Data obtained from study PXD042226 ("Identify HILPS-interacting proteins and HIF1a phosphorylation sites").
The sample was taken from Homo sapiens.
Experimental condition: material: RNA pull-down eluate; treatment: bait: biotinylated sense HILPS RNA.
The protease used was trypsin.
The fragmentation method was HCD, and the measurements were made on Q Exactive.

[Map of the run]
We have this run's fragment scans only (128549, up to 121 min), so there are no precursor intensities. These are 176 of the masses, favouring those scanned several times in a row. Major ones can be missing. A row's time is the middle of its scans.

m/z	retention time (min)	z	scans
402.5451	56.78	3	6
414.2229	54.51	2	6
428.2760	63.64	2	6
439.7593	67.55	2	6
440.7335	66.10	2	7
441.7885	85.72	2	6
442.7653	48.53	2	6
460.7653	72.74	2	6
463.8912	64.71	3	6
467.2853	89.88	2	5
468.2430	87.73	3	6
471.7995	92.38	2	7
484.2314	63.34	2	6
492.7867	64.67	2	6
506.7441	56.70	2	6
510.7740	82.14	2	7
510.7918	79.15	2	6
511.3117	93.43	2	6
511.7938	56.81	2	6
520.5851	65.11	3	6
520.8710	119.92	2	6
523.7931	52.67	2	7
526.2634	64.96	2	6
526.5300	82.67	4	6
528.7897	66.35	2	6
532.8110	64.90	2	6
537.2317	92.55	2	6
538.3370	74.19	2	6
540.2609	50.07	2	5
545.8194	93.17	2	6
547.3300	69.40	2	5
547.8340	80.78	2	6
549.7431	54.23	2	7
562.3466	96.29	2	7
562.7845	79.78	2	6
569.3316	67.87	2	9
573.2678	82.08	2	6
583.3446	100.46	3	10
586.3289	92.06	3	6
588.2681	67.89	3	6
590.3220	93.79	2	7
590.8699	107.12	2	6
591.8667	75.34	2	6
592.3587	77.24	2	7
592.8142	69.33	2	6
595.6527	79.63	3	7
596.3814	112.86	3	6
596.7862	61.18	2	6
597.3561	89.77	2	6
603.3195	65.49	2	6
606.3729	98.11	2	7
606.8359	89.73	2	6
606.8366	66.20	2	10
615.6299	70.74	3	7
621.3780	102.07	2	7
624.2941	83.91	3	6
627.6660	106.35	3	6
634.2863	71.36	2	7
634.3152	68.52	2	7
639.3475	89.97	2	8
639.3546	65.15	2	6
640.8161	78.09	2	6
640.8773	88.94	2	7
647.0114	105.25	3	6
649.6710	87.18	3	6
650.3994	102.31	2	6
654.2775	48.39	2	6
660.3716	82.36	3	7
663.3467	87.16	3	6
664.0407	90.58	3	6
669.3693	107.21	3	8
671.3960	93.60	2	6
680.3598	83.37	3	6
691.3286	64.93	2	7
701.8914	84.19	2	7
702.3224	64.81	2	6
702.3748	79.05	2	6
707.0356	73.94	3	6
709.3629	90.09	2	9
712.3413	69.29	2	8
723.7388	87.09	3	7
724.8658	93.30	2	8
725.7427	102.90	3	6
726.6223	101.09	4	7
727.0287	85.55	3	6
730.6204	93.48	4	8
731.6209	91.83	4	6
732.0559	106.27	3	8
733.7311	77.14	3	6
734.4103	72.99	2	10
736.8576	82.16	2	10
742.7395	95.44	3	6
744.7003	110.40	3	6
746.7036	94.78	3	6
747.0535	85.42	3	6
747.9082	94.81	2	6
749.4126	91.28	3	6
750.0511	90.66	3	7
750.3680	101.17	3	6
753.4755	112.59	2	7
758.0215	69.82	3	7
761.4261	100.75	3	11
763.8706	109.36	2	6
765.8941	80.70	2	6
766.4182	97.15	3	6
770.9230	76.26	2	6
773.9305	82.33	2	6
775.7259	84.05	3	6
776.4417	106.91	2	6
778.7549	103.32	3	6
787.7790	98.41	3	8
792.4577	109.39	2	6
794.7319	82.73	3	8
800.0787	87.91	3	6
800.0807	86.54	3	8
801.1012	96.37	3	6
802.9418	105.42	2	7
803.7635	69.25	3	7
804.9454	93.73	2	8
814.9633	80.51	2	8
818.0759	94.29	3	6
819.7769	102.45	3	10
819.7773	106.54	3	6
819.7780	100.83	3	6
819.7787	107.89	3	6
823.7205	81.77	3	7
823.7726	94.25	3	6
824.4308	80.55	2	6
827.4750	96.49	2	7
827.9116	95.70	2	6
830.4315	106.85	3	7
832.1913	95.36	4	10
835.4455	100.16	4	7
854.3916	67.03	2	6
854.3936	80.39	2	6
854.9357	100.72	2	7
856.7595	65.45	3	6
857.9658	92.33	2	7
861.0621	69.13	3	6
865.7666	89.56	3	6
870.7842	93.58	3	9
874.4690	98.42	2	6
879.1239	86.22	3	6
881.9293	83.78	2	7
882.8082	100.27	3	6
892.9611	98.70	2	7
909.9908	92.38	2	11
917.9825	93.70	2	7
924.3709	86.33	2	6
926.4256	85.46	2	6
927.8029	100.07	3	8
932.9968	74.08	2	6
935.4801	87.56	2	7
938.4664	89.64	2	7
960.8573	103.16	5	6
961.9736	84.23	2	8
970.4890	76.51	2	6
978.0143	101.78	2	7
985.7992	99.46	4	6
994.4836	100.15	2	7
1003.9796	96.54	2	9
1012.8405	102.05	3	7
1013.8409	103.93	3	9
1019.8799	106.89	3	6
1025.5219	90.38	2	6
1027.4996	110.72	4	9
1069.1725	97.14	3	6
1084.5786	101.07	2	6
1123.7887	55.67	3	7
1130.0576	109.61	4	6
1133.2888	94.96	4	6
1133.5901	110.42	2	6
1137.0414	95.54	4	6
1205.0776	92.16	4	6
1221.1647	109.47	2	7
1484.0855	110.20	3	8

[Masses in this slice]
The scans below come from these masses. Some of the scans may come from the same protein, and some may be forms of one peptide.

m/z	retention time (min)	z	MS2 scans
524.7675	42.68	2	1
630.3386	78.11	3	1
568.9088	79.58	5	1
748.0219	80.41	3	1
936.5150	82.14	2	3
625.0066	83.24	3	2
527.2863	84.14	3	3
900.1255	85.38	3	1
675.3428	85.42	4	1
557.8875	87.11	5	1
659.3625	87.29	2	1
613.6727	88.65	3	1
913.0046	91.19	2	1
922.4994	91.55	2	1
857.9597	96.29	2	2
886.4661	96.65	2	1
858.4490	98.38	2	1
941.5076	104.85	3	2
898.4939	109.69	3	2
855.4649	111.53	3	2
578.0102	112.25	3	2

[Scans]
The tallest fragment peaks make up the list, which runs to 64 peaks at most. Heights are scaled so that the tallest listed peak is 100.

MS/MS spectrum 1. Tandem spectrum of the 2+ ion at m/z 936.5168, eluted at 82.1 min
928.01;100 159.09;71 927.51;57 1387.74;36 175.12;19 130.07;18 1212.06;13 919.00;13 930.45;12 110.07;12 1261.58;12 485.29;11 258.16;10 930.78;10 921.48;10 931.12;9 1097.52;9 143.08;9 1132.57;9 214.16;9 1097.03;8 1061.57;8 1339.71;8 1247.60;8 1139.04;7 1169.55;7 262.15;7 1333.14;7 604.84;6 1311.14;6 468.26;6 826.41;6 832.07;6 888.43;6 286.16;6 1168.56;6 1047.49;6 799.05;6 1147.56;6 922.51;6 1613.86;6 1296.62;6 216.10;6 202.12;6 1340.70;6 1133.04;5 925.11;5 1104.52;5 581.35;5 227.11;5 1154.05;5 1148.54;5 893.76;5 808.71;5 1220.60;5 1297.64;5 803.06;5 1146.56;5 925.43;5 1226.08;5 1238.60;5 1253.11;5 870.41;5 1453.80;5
Fragment ions: y1 +R = 175.12; y10 = 1061.57; y14 = 1387.74; b4 = 485.29; b12++ = 604.84; b13 +M = 1339.71; y16-NH3 = 1613.86; b4-NH3 = 468.26; a2 = 214.16; prec-H2O++ = 927.51; prec-NH3++ = 928.01
Interpretation: QISRPSAAGINLMIGSTR [90%]

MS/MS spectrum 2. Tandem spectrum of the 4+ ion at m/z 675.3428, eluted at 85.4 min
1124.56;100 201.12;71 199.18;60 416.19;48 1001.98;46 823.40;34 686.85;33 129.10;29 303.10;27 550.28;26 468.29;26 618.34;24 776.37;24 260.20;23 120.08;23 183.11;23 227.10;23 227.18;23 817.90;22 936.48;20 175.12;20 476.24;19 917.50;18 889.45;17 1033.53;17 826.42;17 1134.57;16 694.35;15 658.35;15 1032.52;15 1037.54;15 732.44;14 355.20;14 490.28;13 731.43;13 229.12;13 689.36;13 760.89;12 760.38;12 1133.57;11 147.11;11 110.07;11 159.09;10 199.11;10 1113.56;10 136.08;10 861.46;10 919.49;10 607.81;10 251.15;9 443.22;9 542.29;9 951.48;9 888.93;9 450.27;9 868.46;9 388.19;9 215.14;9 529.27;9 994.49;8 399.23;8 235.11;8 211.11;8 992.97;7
Fragment ions: y1 +R = 175.12; y3 +HM = 443.22; y4 +V = 542.29; y5 +F = 689.36; y6 +H = 826.42; y10++ = 607.81; y12++ +GT = 686.85; y13++ +F = 760.38; y14++ +D = 817.90; y16++ +AA = 888.93; y18++ +PE = 1001.98; b2 +EV = 229.12; y18-H2O++ = 992.97; b2-H2O = 211.11; a2 = 201.12; int PEK = 355.20; int PEKL = 468.29; imm. H = 110.07; imm. F = 120.08; y13++ M+1 = 760.89
Interpretation: EVPEKLPEAADFGTTSSLHFVHMR [99%]

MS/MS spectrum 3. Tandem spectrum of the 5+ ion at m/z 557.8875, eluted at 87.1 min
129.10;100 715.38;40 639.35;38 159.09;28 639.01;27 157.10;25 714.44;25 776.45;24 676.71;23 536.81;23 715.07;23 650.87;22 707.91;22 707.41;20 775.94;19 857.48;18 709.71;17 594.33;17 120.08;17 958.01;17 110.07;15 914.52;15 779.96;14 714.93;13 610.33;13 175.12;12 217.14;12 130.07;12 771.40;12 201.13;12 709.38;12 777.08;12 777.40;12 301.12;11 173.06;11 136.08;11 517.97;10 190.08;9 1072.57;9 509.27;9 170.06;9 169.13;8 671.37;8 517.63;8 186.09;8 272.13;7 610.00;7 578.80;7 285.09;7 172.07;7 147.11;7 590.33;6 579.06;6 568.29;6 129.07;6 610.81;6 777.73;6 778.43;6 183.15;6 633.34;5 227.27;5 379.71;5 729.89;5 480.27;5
Fragment ions: y1 +R = 175.12; y8++ = 480.27; y9++ +L = 536.81; y10++ +D = 594.33; y11++ +L = 650.87; y12++ +L = 707.41; y13++ +H = 775.94; y13+++ = 517.63; y14++ +Y = 857.48; y15+++ +N = 610.00; y16++ +S = 958.01; y16+++ = 639.01; y17+++ +L = 676.71; y19+++ +WD = 777.08; b2 +GV = 157.10; b3 +D = 272.13; a2 = 129.10; int DG = 173.06; int GQ = 186.09; int LS = 201.13; int DGQ = 301.12; imm. H = 110.07; imm. Y = 136.08; imm. W = 159.09; y13+++ M+1 = 517.97; y15+++ M+1 = 610.33; y16+++ M+1 = 639.35; y12++ M+1 = 707.91; y13++ M+1 = 776.45
Interpretation: GVDGQWDLSNYHLLDLGRPHHSIR [99%]

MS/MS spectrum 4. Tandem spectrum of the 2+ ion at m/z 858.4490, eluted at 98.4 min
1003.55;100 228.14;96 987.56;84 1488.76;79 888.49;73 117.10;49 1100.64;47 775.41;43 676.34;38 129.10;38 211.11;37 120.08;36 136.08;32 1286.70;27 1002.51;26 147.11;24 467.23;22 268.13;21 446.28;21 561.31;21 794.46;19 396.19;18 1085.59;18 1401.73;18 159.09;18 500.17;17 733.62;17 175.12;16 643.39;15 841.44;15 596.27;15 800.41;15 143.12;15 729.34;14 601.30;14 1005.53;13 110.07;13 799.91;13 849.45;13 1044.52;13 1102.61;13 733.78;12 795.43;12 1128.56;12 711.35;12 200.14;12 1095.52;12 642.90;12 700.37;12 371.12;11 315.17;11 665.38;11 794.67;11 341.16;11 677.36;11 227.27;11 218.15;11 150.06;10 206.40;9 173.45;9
Fragment ions: y1 +K = 147.11; y3 +WI = 446.28; y4 +D = 561.31; y5 +D = 676.34; y6 +V = 775.41; y7 +L = 888.49; y8 +V = 987.56; y9 +I = 1100.64; y11 +GQ(deam) = 1286.70; y12 +D = 1401.73; y13 +S = 1488.76; b2 +VQ = 228.14; b3 +S = 315.17; b7 = 729.34; y1-H2O = 129.10; y14-H2O++ = 799.91; y14-NH3++ = 800.41; b2-NH3 = 211.11; a2 = 200.14; prec-H2O++ = 849.45; imm. W = 159.09
Interpretation: VQSDGQ(deam)IVLVDDWIK [95%]

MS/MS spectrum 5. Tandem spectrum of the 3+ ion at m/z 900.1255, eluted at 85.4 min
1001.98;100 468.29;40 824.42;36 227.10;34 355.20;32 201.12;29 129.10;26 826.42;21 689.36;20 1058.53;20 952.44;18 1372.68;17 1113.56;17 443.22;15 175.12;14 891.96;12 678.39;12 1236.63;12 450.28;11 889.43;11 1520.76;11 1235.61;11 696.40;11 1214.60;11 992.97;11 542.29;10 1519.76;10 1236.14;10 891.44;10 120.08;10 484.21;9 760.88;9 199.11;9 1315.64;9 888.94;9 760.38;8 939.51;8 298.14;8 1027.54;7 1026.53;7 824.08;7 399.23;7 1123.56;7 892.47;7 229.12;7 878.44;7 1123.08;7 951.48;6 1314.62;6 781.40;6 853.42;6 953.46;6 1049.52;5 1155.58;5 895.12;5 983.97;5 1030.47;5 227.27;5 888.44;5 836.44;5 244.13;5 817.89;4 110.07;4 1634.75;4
Same neutral mass as scan 2, at another charge and at about the same time. Shared peaks include that scan's y3, y4, y5, y6, y13++, y14++, y16++ and y18++.
Fragment ions: y1 +R = 175.12; y3 +HM = 443.22; y4 +V = 542.29; y5 +F = 689.36; y6 +H = 826.42; y7 +L = 939.51; y8 +S = 1026.53; y9 +S = 1113.56; y10 +T = 1214.60; y11 +T = 1315.64; y12 +G = 1372.68; y13 +F = 1519.76; y13++ = 760.38; y14 +D = 1634.75; y14++ = 817.89; y15++ +A = 853.42; y16++ +A = 888.94; y17++ +E = 953.46; y18++ +P = 1001.98; y19++ +L = 1058.53; y22++ +PEK = 1235.61; y22+++ = 824.08; b2 +EV = 229.12; b6 = 696.40; y18-H2O++ = 992.97; y19-H2O++ = 1049.52; b6-H2O = 678.39; a2 = 201.12; int PE-CO = 199.11; int PE = 227.10; int PEA = 298.14; int PEK = 355.20; int PEKL = 468.29; int PEAAD = 484.21; imm. H = 110.07; imm. F = 120.08; y13++ M+1 = 760.88; y16++ M+1 = 889.43; y8 M+1 = 1027.54; y13 M+1 = 1520.76
Interpretation: EVPEKLPEAADFGTTSSLHFVHMR [90%]

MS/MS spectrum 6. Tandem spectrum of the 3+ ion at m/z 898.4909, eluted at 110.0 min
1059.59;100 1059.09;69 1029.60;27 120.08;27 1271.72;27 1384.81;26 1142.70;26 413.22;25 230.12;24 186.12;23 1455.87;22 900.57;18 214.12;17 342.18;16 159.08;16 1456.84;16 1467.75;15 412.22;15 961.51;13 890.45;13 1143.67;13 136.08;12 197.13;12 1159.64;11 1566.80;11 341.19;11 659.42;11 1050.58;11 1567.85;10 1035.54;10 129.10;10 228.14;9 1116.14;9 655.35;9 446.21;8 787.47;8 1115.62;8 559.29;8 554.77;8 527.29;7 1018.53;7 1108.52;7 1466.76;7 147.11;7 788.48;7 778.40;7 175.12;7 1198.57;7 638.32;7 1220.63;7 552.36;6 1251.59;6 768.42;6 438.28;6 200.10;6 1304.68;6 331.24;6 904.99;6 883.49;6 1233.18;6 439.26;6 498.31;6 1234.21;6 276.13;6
Fragment ions: y1 +K = 147.11; y8 = 961.51; y11 +ETL = 1304.68; y12 +Y = 1467.75; y13 +V = 1566.80; y18++ = 1059.09; y19++ +I = 1115.62; b2 +TG = 159.08; b3 +A = 230.12; y1-H2O = 129.10; y18-NH3++ = 1050.58; b5-H2O = 446.21; b6-H2O = 559.29; int PVIQ = 438.28; imm. F = 120.08; imm. Y = 136.08; y18++ M+1 = 1059.59
Interpretation: TGAFSIPVIQIVYETLKDQ(deam)QEGKK [45%]; TGAFSIPVIQIVYETLKDQQ(deam)EGKK [40%]
The site of the modification is ambiguous.

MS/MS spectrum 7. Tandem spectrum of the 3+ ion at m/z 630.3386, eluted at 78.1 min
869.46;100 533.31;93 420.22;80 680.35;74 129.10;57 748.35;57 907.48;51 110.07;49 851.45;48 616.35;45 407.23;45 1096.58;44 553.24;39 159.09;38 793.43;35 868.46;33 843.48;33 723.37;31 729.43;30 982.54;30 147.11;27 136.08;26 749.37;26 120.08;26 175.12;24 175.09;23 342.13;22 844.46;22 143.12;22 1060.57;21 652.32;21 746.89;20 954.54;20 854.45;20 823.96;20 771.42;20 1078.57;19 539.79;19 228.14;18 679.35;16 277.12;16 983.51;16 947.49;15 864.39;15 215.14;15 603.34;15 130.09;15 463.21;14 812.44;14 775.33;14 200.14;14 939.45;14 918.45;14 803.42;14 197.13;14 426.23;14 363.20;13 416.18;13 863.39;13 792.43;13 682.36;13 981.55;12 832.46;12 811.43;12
Fragment ions: y1 +R = 175.12; y3 +ST = 363.20; y4 +G = 420.22; y5 +I = 533.31; y6 +M(ox) = 680.35; y7 +L = 793.43; y8 +N = 907.48; y16++ = 823.96; b8 = 812.44; b9 +G = 869.46; b10 +I = 982.54; b11 +N = 1096.58; y6-CH4SO = 616.35; y7-CH4SO = 729.43; y8-CH4SO = 843.48; y10-NH3 = 1060.57; y15-H2O++ = 771.42; b9-H2O = 851.45; b9-H2O++ = 426.23; b11-H2O = 1078.57; b11-H2O++ = 539.79; a2 = 215.14; a10 = 954.54; int IN-CO = 200.14; int IN = 228.14
Interpretation: Q(deam)ISRPSAAGINLM(ox)IGSTR [90%]

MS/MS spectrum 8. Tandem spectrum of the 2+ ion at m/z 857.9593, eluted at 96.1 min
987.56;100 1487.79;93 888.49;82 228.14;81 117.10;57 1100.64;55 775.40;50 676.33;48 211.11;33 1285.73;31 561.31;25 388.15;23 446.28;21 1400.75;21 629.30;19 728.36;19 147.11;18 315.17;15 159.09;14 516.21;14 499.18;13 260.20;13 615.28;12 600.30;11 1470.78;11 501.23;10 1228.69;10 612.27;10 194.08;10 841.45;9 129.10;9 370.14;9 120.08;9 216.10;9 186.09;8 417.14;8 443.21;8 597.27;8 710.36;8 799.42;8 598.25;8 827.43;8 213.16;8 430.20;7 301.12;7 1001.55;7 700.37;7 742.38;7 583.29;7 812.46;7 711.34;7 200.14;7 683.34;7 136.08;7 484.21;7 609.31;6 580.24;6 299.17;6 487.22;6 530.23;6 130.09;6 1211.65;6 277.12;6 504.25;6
Against scan 4, this peptide measures about 0.98 Da lighter. Shared peaks include scan 4's y1, y3, y4, y5, y6, y7, y8 and y9. Shifted by that mass: that scan's b7 to 728.36, y11 to 1285.73, y12 to 1400.75, y13 to 1487.79.
Fragment ions: y1 +K = 147.11; y2 +I = 260.20; y3 +W = 446.28; y4 +D = 561.31; y5 +D = 676.33; y6 +V = 775.40; y7 +L = 888.49; y8 +V = 987.56; y9 +I = 1100.64; y11 +GQ = 1285.73; y12 +D = 1400.75; y13 +S = 1487.79; b2 +VQ = 228.14; b3 +S = 315.17; b4 +D = 430.20; b5 +G = 487.22; b6 +Q = 615.28; b7 +I = 728.36; b8 +V = 827.43; y1-H2O = 129.10; y1-NH3 = 130.09; y14-H2O++ = 799.42; b2-NH3 = 211.11; b6-H2O = 597.27; b6-NH3 = 598.25; b7-H2O = 710.36; a2 = 200.14; a7 = 700.37; int GQ = 186.09; int IV = 213.16; int QS = 216.10; int GQI = 299.17; int DGQ = 301.12; int QSDG = 388.15; int DDW = 417.14; int LVDD = 443.21; int VDDW = 516.21; int DDWI = 530.23; imm. W = 159.09
Interpretation: VQSDGQIVLVDDWIK [99%]

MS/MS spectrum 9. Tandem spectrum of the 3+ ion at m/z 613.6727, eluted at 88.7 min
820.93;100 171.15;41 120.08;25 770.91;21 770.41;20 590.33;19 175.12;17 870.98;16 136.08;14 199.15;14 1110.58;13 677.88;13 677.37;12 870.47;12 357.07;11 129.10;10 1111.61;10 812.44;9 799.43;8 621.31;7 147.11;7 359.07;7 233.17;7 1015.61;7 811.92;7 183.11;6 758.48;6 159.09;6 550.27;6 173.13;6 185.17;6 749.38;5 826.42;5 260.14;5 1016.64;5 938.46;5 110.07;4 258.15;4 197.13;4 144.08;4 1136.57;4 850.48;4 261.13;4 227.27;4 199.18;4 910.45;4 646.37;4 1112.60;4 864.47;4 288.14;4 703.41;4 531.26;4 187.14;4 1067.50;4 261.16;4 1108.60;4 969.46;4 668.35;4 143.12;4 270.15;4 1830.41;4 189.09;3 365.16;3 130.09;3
Fragment ions: y1 +R = 175.12; y6 = 590.33; y7 +L = 703.41; y8 +F = 850.48; y10 +PY = 1110.58; y12++ +SR = 677.37; y13++ +W = 770.41; y14++ +T = 820.93; y15++ +V = 870.47; b2 +VV = 199.15; y5-H2O++ = 258.15; y14-H2O++ = 811.92; y14-NH3++ = 812.44; a2 = 171.15; int FL-CO = 233.17; int TW-CO = 260.14; int PY = 261.13; int FL = 261.16; int TW = 288.14; imm. F = 120.08; imm. Y = 136.08; imm. W = 159.09; y12++ M+1 = 677.88; y13++ M+1 = 770.91; y15++ M+1 = 870.98
Interpretation: VVTWSRPYFLGTGSIR [99%]

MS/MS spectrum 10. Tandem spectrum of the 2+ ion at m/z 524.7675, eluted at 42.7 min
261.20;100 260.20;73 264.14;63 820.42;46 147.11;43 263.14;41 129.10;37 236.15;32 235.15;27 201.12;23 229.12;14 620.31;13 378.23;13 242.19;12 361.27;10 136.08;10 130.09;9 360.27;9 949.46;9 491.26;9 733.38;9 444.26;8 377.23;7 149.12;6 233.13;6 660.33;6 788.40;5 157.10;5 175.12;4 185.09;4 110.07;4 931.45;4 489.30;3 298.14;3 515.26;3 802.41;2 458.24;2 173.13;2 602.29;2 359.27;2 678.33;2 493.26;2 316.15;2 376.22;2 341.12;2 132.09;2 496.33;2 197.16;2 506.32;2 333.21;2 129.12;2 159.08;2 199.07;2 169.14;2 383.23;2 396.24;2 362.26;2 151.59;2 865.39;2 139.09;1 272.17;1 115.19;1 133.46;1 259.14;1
Fragment ions: y1 +R = 175.12; y4 +SQT = 491.26; y5 +E = 620.31; y6 +L = 733.38; y7 +S = 820.42; y8 +E = 949.46; b2 +VE = 229.12; b3 +S = 316.15; y2-NH3 = 259.14; y5-H2O = 602.29; y7-H2O = 802.41; y8-H2O = 931.45; b3-H2O = 298.14; a2 = 201.12; imm. R = 129.12
Interpretation: VESLESQTR [95%]

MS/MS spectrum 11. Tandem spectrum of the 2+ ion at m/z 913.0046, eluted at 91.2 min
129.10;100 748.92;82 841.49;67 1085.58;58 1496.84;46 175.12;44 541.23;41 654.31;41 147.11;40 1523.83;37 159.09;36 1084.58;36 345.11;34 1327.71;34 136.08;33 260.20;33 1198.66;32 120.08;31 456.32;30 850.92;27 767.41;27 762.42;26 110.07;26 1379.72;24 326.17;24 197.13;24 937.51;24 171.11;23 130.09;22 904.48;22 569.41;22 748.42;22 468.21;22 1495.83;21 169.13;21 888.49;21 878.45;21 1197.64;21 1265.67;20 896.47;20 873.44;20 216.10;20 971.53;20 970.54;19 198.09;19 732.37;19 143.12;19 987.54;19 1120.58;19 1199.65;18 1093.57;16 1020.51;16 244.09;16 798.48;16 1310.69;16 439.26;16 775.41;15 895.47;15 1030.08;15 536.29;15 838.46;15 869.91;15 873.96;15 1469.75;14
Fragment ions: y1 +K = 147.11; y2 +I = 260.20; y6 = 775.41; y7 +L = 888.49; y8 +V = 987.54; y13 = 1469.75; b9 = 937.51; b13 = 1379.72; y1-H2O = 129.10; y1-NH3 = 130.09; y8-NH3 = 970.54; prec-NH3++ = 904.48; imm. W = 159.09
Interpretation: KVQSD(-h2o)GQIVLVDDWIK [30%]; KVQS(-h2o)DGQIVLVDDWIK [10%]
The site of the modification is ambiguous.

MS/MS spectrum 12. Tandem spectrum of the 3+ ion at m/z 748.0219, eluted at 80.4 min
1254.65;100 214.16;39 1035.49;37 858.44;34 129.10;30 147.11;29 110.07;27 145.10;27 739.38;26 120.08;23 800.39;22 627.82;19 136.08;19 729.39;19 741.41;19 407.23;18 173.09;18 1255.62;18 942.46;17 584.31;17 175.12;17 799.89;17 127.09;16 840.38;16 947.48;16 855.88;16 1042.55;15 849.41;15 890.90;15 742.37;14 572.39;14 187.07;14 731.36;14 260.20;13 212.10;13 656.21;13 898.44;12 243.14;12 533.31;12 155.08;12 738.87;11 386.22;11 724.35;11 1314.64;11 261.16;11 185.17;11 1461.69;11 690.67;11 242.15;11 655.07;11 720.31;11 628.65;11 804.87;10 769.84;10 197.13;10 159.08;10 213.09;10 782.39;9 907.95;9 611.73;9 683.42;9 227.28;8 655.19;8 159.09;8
Fragment ions: y1 +K = 147.11; y2 +L = 260.20; y5 +AAM = 533.31; y9 = 947.48; y12 +ETH = 1314.64; y13 +F = 1461.69; y13++ = 731.36; y14++ +H = 799.89; y15++ +V = 849.41; y17++ +AD = 942.46; y19++ +GE = 1035.49; b2 +AT = 173.09; b17++ = 890.90; y1-H2O = 129.10; y11-H2O++ = 584.31; b2-H2O = 155.08; b3-H2O = 212.10; a2 = 145.10; int AVA = 242.15; imm. H = 110.07; imm. F = 120.08; y14++ M+1 = 800.39
Interpretation: ATGEADVHFETHEDAVAAMLK [99%]

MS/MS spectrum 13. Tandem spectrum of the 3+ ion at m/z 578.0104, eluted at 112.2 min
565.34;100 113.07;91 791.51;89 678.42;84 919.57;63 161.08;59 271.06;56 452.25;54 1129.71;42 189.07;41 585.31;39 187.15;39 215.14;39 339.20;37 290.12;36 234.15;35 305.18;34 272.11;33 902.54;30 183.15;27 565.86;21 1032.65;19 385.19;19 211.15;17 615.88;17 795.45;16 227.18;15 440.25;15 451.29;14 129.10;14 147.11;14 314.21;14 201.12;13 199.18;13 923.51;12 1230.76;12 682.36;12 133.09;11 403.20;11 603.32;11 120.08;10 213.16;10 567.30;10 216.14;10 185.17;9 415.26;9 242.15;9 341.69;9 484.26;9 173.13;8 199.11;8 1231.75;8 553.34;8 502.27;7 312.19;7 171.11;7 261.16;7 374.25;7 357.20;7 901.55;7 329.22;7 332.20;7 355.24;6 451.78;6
Fragment ions: y1 +K = 147.11; y2 +S = 234.15; y3 +A = 305.18; y4 +F = 452.25; y5 +L = 565.34; y6 +L = 678.42; y7 +L = 791.51; y8 +Q = 919.57; y9 +L = 1032.65; y10 +P = 1129.71; y11 +T = 1230.76; y11++ = 615.88; b2 +GM = 189.07; b3 +T = 290.12; b4 +L = 403.20; b5 +V = 502.27; b6 +T = 603.32; y1-H2O = 129.10; y2-H2O = 216.14; y8-H2O = 901.55; y8-NH3 = 902.54; y8-H2O++ = 451.29; b3-H2O = 272.11; b4-H2O = 385.19; b5-H2O = 484.26; b6-H2O = 585.31; b7-H2O = 682.36; b8-H2O = 795.45; b9-H2O = 923.51; a2 = 161.08; int TP-CO = 171.11; int VT-CO = 173.13; int PL-CO = 183.15; int LV-CO = 185.17; int TL-CO = 187.15; int TP = 199.11; int LL-CO = 199.18; int VT = 201.12; int PL = 211.15; int LV = 213.16; int TL = 215.14; int LL = 227.18; int LQ = 242.15; int LF = 261.16; int TPL = 312.19; int TLV = 314.21; int LFA = 332.20; int PLQ = 339.20; int LQL = 355.24; int LLF = 374.25; int TLVT = 415.26; int TPLQ = 440.25; imm. F = 120.08
Interpretation: GMTLVTPLQLLLFASK [99%]

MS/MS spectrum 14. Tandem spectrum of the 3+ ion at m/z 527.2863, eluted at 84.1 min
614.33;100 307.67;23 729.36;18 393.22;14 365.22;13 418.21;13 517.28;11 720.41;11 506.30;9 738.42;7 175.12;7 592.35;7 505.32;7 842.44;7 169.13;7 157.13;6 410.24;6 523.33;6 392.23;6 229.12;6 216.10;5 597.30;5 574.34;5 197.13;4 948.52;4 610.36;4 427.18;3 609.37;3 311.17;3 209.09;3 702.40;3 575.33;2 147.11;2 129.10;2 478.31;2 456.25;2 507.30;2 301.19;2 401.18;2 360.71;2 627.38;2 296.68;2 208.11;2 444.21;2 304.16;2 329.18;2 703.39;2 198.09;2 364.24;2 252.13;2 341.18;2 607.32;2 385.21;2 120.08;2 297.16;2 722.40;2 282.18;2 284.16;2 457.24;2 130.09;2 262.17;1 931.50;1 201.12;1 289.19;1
Fragment ions: y1 +R = 175.12; y2 +E = 304.16; y3 +N = 418.21; y4 +V = 517.28; y5 +P = 614.33; y5++ = 307.67; y6 +D = 729.36; y7 +L = 842.44; b3 +QPA = 297.16; b4 +I = 410.24; b5 +I = 523.33; b6 +S = 610.36; b7 +Q = 738.42; y3-NH3 = 401.18; y5-NH3 = 597.30; b2-H2O = 208.11; b2-NH3 = 209.09; b4-H2O = 392.23; b4-NH3 = 393.22; b5-H2O = 505.32; b5-NH3 = 506.30; b6-H2O = 592.35; b7-H2O = 720.41; b9-H2O = 948.52; int PV-CO = 169.13; int PV = 197.13; int SQ-H2O = 198.09; int IS = 201.12; int SQ = 216.10; int LD = 229.12; int PAI = 282.18; int PVN = 311.17; int ISQ = 329.18; int SQLD = 444.21
Interpretation: QPAIISQLDPVNER [99%]

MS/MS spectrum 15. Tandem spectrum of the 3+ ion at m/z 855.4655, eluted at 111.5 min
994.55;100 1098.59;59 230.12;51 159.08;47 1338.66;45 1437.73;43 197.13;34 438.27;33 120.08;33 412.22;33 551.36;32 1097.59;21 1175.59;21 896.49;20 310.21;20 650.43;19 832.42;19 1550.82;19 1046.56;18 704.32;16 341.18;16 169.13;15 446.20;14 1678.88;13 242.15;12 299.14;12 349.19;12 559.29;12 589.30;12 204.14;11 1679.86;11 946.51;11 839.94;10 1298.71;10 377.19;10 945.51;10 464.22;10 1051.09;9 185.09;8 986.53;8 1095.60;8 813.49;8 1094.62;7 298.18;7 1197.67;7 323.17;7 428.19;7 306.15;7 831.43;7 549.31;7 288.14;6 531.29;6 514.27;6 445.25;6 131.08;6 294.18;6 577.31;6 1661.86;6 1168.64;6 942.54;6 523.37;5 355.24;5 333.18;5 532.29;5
Fragment ions: y2 +GK = 204.14; y3 +E = 333.18; y5 +QQ = 589.30; y6 +D = 704.32; y7 +K = 832.42; y8 +L = 945.51; y9 +T = 1046.56; y10 +E = 1175.59; y11 +Y = 1338.66; y12 +V = 1437.73; y13 +I = 1550.82; y14 +Q = 1678.88; y14++ = 839.94; y15++ +I = 896.49; y17++ +PV = 994.55; y18++ +I = 1051.09; b2 +TG = 159.08; b3 +A = 230.12; b4 +F = 377.19; b5 +S = 464.22; b6 +I = 577.31; y14-NH3 = 1661.86; y14-NH3++ = 831.43; b5-H2O = 446.20; b6-H2O = 559.29; a2 = 131.08; a4 = 349.19; a6 = 549.31; int PV-CO = 169.13; int PV = 197.13; int IQ = 242.15; int AFS-H2O = 288.14; int SIP = 298.18; int AFS = 306.15; int IPV = 310.21; int IQI = 355.24; int PVIQ = 438.27; int FSIP = 445.25; int PVIQI = 551.36; int PVIQIV = 650.43; imm. F = 120.08; y8 M+1 = 946.51
Interpretation: TGAFSIPVIQIVYETLKDQQEGK [99%]

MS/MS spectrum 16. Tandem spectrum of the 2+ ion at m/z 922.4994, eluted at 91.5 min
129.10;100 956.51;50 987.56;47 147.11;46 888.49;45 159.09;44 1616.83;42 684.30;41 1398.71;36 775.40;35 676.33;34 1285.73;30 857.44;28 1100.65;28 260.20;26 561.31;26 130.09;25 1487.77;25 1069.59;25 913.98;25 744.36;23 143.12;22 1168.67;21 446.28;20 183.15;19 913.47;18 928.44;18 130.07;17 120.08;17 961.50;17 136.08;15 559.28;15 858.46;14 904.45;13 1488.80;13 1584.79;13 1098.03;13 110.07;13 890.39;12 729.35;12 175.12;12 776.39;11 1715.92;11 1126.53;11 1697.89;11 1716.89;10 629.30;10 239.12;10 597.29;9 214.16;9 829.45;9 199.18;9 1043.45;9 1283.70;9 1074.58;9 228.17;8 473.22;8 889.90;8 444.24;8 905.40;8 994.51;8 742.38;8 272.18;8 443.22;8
Relative to scan 4, the neutral mass is about 128.10 Da heavier. Shared peaks include scan 4's y1, y3, y4, y5, y6, y7, y8 and y9. Moved by the same mass: that scan's b7 to 857.44 (b8 here), y13 to 1616.83 (y14 here).
Fragment ions: y1 +K = 147.11; y2 +I = 260.20; y3 +W = 446.28; y4 +D = 561.31; y5 +D = 676.33; y6 +V = 775.40; y7 +L = 888.49; y8 +V = 987.56; y9 +I = 1100.65; y11 +GQ = 1285.73; y13 +SD = 1487.77; y14 +Q(deam) = 1616.83; y15 +V = 1715.92; y15++ = 858.46; b2 +KV = 228.17; b4 +Q(deam)S = 444.24; b5 +D = 559.28; b7 +GQ = 744.36; b8 +I = 857.44; b9 +V = 956.51; b10 +L = 1069.59; b11 +V = 1168.67; b12 +D = 1283.70; b13 +D = 1398.71; b14 +W = 1584.79; b15 +I = 1697.89; y1-H2O = 129.10; y1-NH3 = 130.09; a8 = 829.45; prec-NH3++ = 913.98; int LVDD = 443.22; imm. W = 159.09
Interpretation: KVQ(deam)SDGQIVLVDDWIK [99%]

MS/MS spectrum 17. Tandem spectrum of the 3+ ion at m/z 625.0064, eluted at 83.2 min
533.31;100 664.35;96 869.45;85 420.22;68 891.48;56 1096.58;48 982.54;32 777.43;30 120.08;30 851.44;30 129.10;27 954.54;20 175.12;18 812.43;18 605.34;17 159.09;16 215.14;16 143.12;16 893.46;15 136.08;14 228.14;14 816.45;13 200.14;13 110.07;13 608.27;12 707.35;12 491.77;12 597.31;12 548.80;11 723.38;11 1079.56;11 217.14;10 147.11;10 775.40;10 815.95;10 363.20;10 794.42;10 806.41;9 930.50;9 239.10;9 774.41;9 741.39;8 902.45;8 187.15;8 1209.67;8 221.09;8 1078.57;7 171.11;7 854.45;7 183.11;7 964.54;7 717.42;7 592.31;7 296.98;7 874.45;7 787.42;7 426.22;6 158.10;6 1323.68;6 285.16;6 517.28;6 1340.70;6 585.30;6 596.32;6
Against scan 1, this peptide measures about 0.98 Da heavier. The peaks in common include scan 1's y1. Shifted by that mass, divided by the ion's charge: scan 1's b12++ to 605.34, b13 to 1340.70.
Fragment ions: y1 +R = 175.12; y3 +ST = 363.20; y4 +G = 420.22; y5 +I = 533.31; y6 +M = 664.35; y7 +L = 777.43; y8 +N = 891.48; y16++ = 815.95; b7 = 741.39; b8 +A = 812.43; b9 +G = 869.45; b10 +I = 982.54; b10++ = 491.77; b11 +N = 1096.58; b11++ = 548.80; b12 +L = 1209.67; b12++ = 605.34; b13 +M = 1340.70; y8-NH3 = 874.45; b7-H2O = 723.38; b8-H2O = 794.42; b9-H2O = 851.44; b9-H2O++ = 426.22; b10-H2O = 964.54; b11-H2O = 1078.57; b11-NH3 = 1079.56; b13-NH3 = 1323.68; a2 = 215.14; a10 = 954.54; int GI-CO = 143.12; int GI = 171.11; int IN-CO = 200.14; int IN = 228.14; int GIN = 285.16; y16++ M+1 = 816.45
Interpretation: Q(deam)ISRPSAAGINLMIGSTR [95%]

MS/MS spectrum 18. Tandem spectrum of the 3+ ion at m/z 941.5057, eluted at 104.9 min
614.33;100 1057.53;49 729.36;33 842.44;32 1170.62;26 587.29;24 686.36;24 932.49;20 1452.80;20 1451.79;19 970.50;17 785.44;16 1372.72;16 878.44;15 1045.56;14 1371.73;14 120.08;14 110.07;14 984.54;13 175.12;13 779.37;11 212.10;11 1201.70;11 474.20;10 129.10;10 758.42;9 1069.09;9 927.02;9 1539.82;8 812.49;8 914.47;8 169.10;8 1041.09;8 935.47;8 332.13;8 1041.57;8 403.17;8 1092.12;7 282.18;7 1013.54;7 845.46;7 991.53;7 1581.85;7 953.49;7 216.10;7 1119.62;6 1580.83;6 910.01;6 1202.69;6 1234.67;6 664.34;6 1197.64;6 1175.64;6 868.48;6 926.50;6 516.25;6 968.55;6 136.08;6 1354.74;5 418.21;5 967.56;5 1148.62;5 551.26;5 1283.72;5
Against scan 14, this peptide measures about 1242.66 Da heavier. The peaks in common include scan 14's y1, y3, y5, y6 and y7. Shifted by that mass: that scan's b3 to 1539.82 (b15 here).
Fragment ions: y1 +R = 175.12; y3 +NE = 418.21; y5 +PV = 614.33; y6 +D = 729.36; y7 +L = 842.44; y8 +Q = 970.50; y9 +S = 1057.53; y10 +I = 1170.62; y11 +I = 1283.72; y12 +A = 1354.74; y13 +P = 1451.79; y14 +Q(deam) = 1580.83; y19++ = 1069.09; b4 = 403.17; b5 +A = 474.20; b6 +L = 587.29; b7 +V = 686.36; b8 +V = 785.44; b9 +E = 914.47; b10 +V = 1013.54; b13 +TKQ(deam) = 1371.73; b15 +PA = 1539.82; b18++ +IIS = 927.02; int PA = 169.10; int SQ = 216.10; int PAI = 282.18; int AME = 332.13; y13 M+1 = 1452.80; y14 M+1 = 1581.85
Interpretation: AAMEALVVEVTKQ(deam)PAIISQLDPVNER [95%]

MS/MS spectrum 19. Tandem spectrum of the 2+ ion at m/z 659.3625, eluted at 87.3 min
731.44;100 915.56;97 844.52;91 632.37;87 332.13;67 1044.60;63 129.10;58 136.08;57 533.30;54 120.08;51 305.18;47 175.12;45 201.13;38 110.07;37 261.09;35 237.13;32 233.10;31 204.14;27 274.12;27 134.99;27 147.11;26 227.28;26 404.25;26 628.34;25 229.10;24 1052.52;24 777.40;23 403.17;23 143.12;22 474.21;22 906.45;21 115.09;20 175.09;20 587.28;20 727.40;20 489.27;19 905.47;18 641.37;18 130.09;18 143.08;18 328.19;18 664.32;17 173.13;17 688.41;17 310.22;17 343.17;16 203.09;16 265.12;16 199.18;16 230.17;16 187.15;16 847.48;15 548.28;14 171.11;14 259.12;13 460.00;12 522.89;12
Fragment ions: no assignments
Interpretation: unidentified

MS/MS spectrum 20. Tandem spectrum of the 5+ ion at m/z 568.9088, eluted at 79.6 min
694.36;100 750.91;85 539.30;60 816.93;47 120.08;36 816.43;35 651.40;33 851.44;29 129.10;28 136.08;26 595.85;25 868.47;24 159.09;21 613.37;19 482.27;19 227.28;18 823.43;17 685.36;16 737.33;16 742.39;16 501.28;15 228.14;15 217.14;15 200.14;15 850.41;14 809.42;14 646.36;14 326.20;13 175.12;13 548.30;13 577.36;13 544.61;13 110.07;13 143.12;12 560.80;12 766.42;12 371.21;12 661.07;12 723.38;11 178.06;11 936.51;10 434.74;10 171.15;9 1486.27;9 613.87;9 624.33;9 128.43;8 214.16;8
Fragment ions: y6 = 651.40; y6++ = 326.20; y7 +D = 766.42; y13++ = 694.36; y14++ +I = 750.91; y15++ +M = 816.43; y15+++ = 544.61; b9 = 868.47; b9++ = 434.74; b11++ +IN = 548.30; y1-H2O = 129.10; y5-NH3 = 577.36; y13-H2O++ = 685.36; y14-NH3++ = 742.39; b7-NH3 = 723.38; b9-NH3 = 851.44; b10-H2O++ = 482.27; b11-H2O++ = 539.30; b12-H2O++ = 595.85; a2 = 214.16; int IN-CO = 200.14; int IN = 228.14; imm. Y = 136.08; y15++ M+1 = 816.93
Interpretation: QISRPSAAGINLMIGSTRYGDGPRPPK selected as M+1 [90%]

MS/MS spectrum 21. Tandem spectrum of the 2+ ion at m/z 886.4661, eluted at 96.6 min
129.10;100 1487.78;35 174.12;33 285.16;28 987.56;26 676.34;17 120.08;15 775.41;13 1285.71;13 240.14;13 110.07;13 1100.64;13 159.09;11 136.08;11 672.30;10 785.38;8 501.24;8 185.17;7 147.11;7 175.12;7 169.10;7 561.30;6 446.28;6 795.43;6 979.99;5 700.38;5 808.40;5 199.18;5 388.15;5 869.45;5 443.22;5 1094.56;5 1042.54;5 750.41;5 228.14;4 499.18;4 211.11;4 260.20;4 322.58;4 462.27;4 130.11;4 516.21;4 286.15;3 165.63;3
Compared with scan 8, this peptide measures about 57.01 Da heavier. Shared peaks include scan 8's y3, y4, y5, y6, y8, y9, y11 and y13. Moved by the same mass: that scan's b2 to 285.16, b6 to 672.30, b7 to 785.38.
Fragment ions: y1 +K = 147.11; y2 +I = 260.20; y3 +W = 446.28; y4 +D = 561.30; y5 +D = 676.34; y6 +V = 775.41; y8 +VL = 987.56; y9 +I = 1100.64; y11 +GQ = 1285.71; y13 +SD = 1487.78; y14++ +Q = 808.40; b2 +(cam)-VQ = 285.16; b6 = 672.30; b7 +I = 785.38; a1 = 129.10; int QSDG = 388.15; int LVDD = 443.22; imm. W = 159.09; a1 M+1 = 130.11
Interpretation: (cam)-VQSDGQIVLVDDWIK [80%]

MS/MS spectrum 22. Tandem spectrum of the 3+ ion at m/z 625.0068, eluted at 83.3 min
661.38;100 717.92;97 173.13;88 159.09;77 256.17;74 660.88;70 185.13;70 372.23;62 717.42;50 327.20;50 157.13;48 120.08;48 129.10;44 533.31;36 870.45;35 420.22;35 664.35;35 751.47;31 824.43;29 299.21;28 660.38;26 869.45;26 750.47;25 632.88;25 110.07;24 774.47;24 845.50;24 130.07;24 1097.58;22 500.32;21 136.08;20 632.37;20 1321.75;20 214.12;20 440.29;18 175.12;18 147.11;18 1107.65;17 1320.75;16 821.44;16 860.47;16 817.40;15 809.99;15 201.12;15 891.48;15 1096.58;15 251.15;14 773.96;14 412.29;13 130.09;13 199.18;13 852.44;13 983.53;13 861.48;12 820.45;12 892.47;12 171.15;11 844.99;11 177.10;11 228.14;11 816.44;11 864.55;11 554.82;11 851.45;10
Fragment ions: y1 +R = 175.12; y4 +GST = 420.22; y5 +I = 533.31; y6 +M = 664.35; y8 +NL = 891.48; b9 = 869.45; b11 +IN = 1096.58; b9-H2O = 851.45
Interpretation: Q(deam)ISRPSAAGINLMIGSTR [25%]; QISRPSAAGIN(deam)LMIGSTR [10%]
The site of the modification is ambiguous.

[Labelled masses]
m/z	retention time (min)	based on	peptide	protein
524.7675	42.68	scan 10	VESLESQTR	SPAG9
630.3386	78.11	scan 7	Q(deam)ISRPSAAGINLM(ox)IGSTR	DHX9
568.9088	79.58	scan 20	QISRPSAAGINLMIGSTRYGDGPRPPK selected as M+1	DHX9
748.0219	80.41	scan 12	ATGEADVHFETHEDAVAAMLK	GRSF1
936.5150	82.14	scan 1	QISRPSAAGINLMIGSTR	DHX9
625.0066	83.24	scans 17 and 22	Q(deam)ISRPSAAGINLMIGSTR	DHX9
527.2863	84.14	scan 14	QPAIISQLDPVNER	DHX9
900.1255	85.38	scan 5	EVPEKLPEAADFGTTSSLHFVHMR	GRSF1
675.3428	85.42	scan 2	EVPEKLPEAADFGTTSSLHFVHMR	GRSF1
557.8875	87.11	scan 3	GVDGQWDLSNYHLLDLGRPHHSIR	SPAG9
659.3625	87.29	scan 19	unlabelled	-
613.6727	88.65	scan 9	VVTWSRPYFLGTGSIR	DGCR8
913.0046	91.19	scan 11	KVQSD(-h2o)GQIVLVDDWIK (only a guess)	DHX9, if the peptide is right
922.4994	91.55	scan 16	KVQ(deam)SDGQIVLVDDWIK	DHX9
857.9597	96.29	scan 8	VQSDGQIVLVDDWIK	DHX9
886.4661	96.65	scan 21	(cam)-VQSDGQIVLVDDWIK (uncertain)	DHX9, if the peptide is right
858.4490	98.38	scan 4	VQSDGQ(deam)IVLVDDWIK	DHX9
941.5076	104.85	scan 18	AAMEALVVEVTKQ(deam)PAIISQLDPVNER	DHX9
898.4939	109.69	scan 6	TGAFSIPVIQIVYETLKDQ(deam)QEGKK (site uncertain)	DDX1
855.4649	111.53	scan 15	TGAFSIPVIQIVYETLKDQQEGK	DDX1
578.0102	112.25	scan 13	GMTLVTPLQLLLFASK	DHX9

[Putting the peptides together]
- Scans 1, 4, 7, 8, 13, 14, 16, 17, 18 and 20: 7 peptides of ATP-dependent RNA helicase A (DHX9, Q08211). These scans cover residues 1058-1089, 1105-1130 and 1137-1163 of its 1270 residues. Scans 11, 21 and 22 may belong here too.
- Scans 2, 5 and 12: 2 peptides of G-rich sequence factor 1 (GRSF1, Q12849). These scans cover residues 383-406 and 439-459 of its 480 residues.
- Scans 3 and 10: 2 peptides of C-Jun-amino-terminal kinase-interacting protein 4 (SPAG9, O60271). These scans cover residues 121-129 and 1028-1051 of its 1321 residues.
- Scans 6 and 15: 2 peptides of ATP-dependent RNA helicase DDX1 (DDX1, Q92499). These scans cover residues 53-76 of its 740 residues.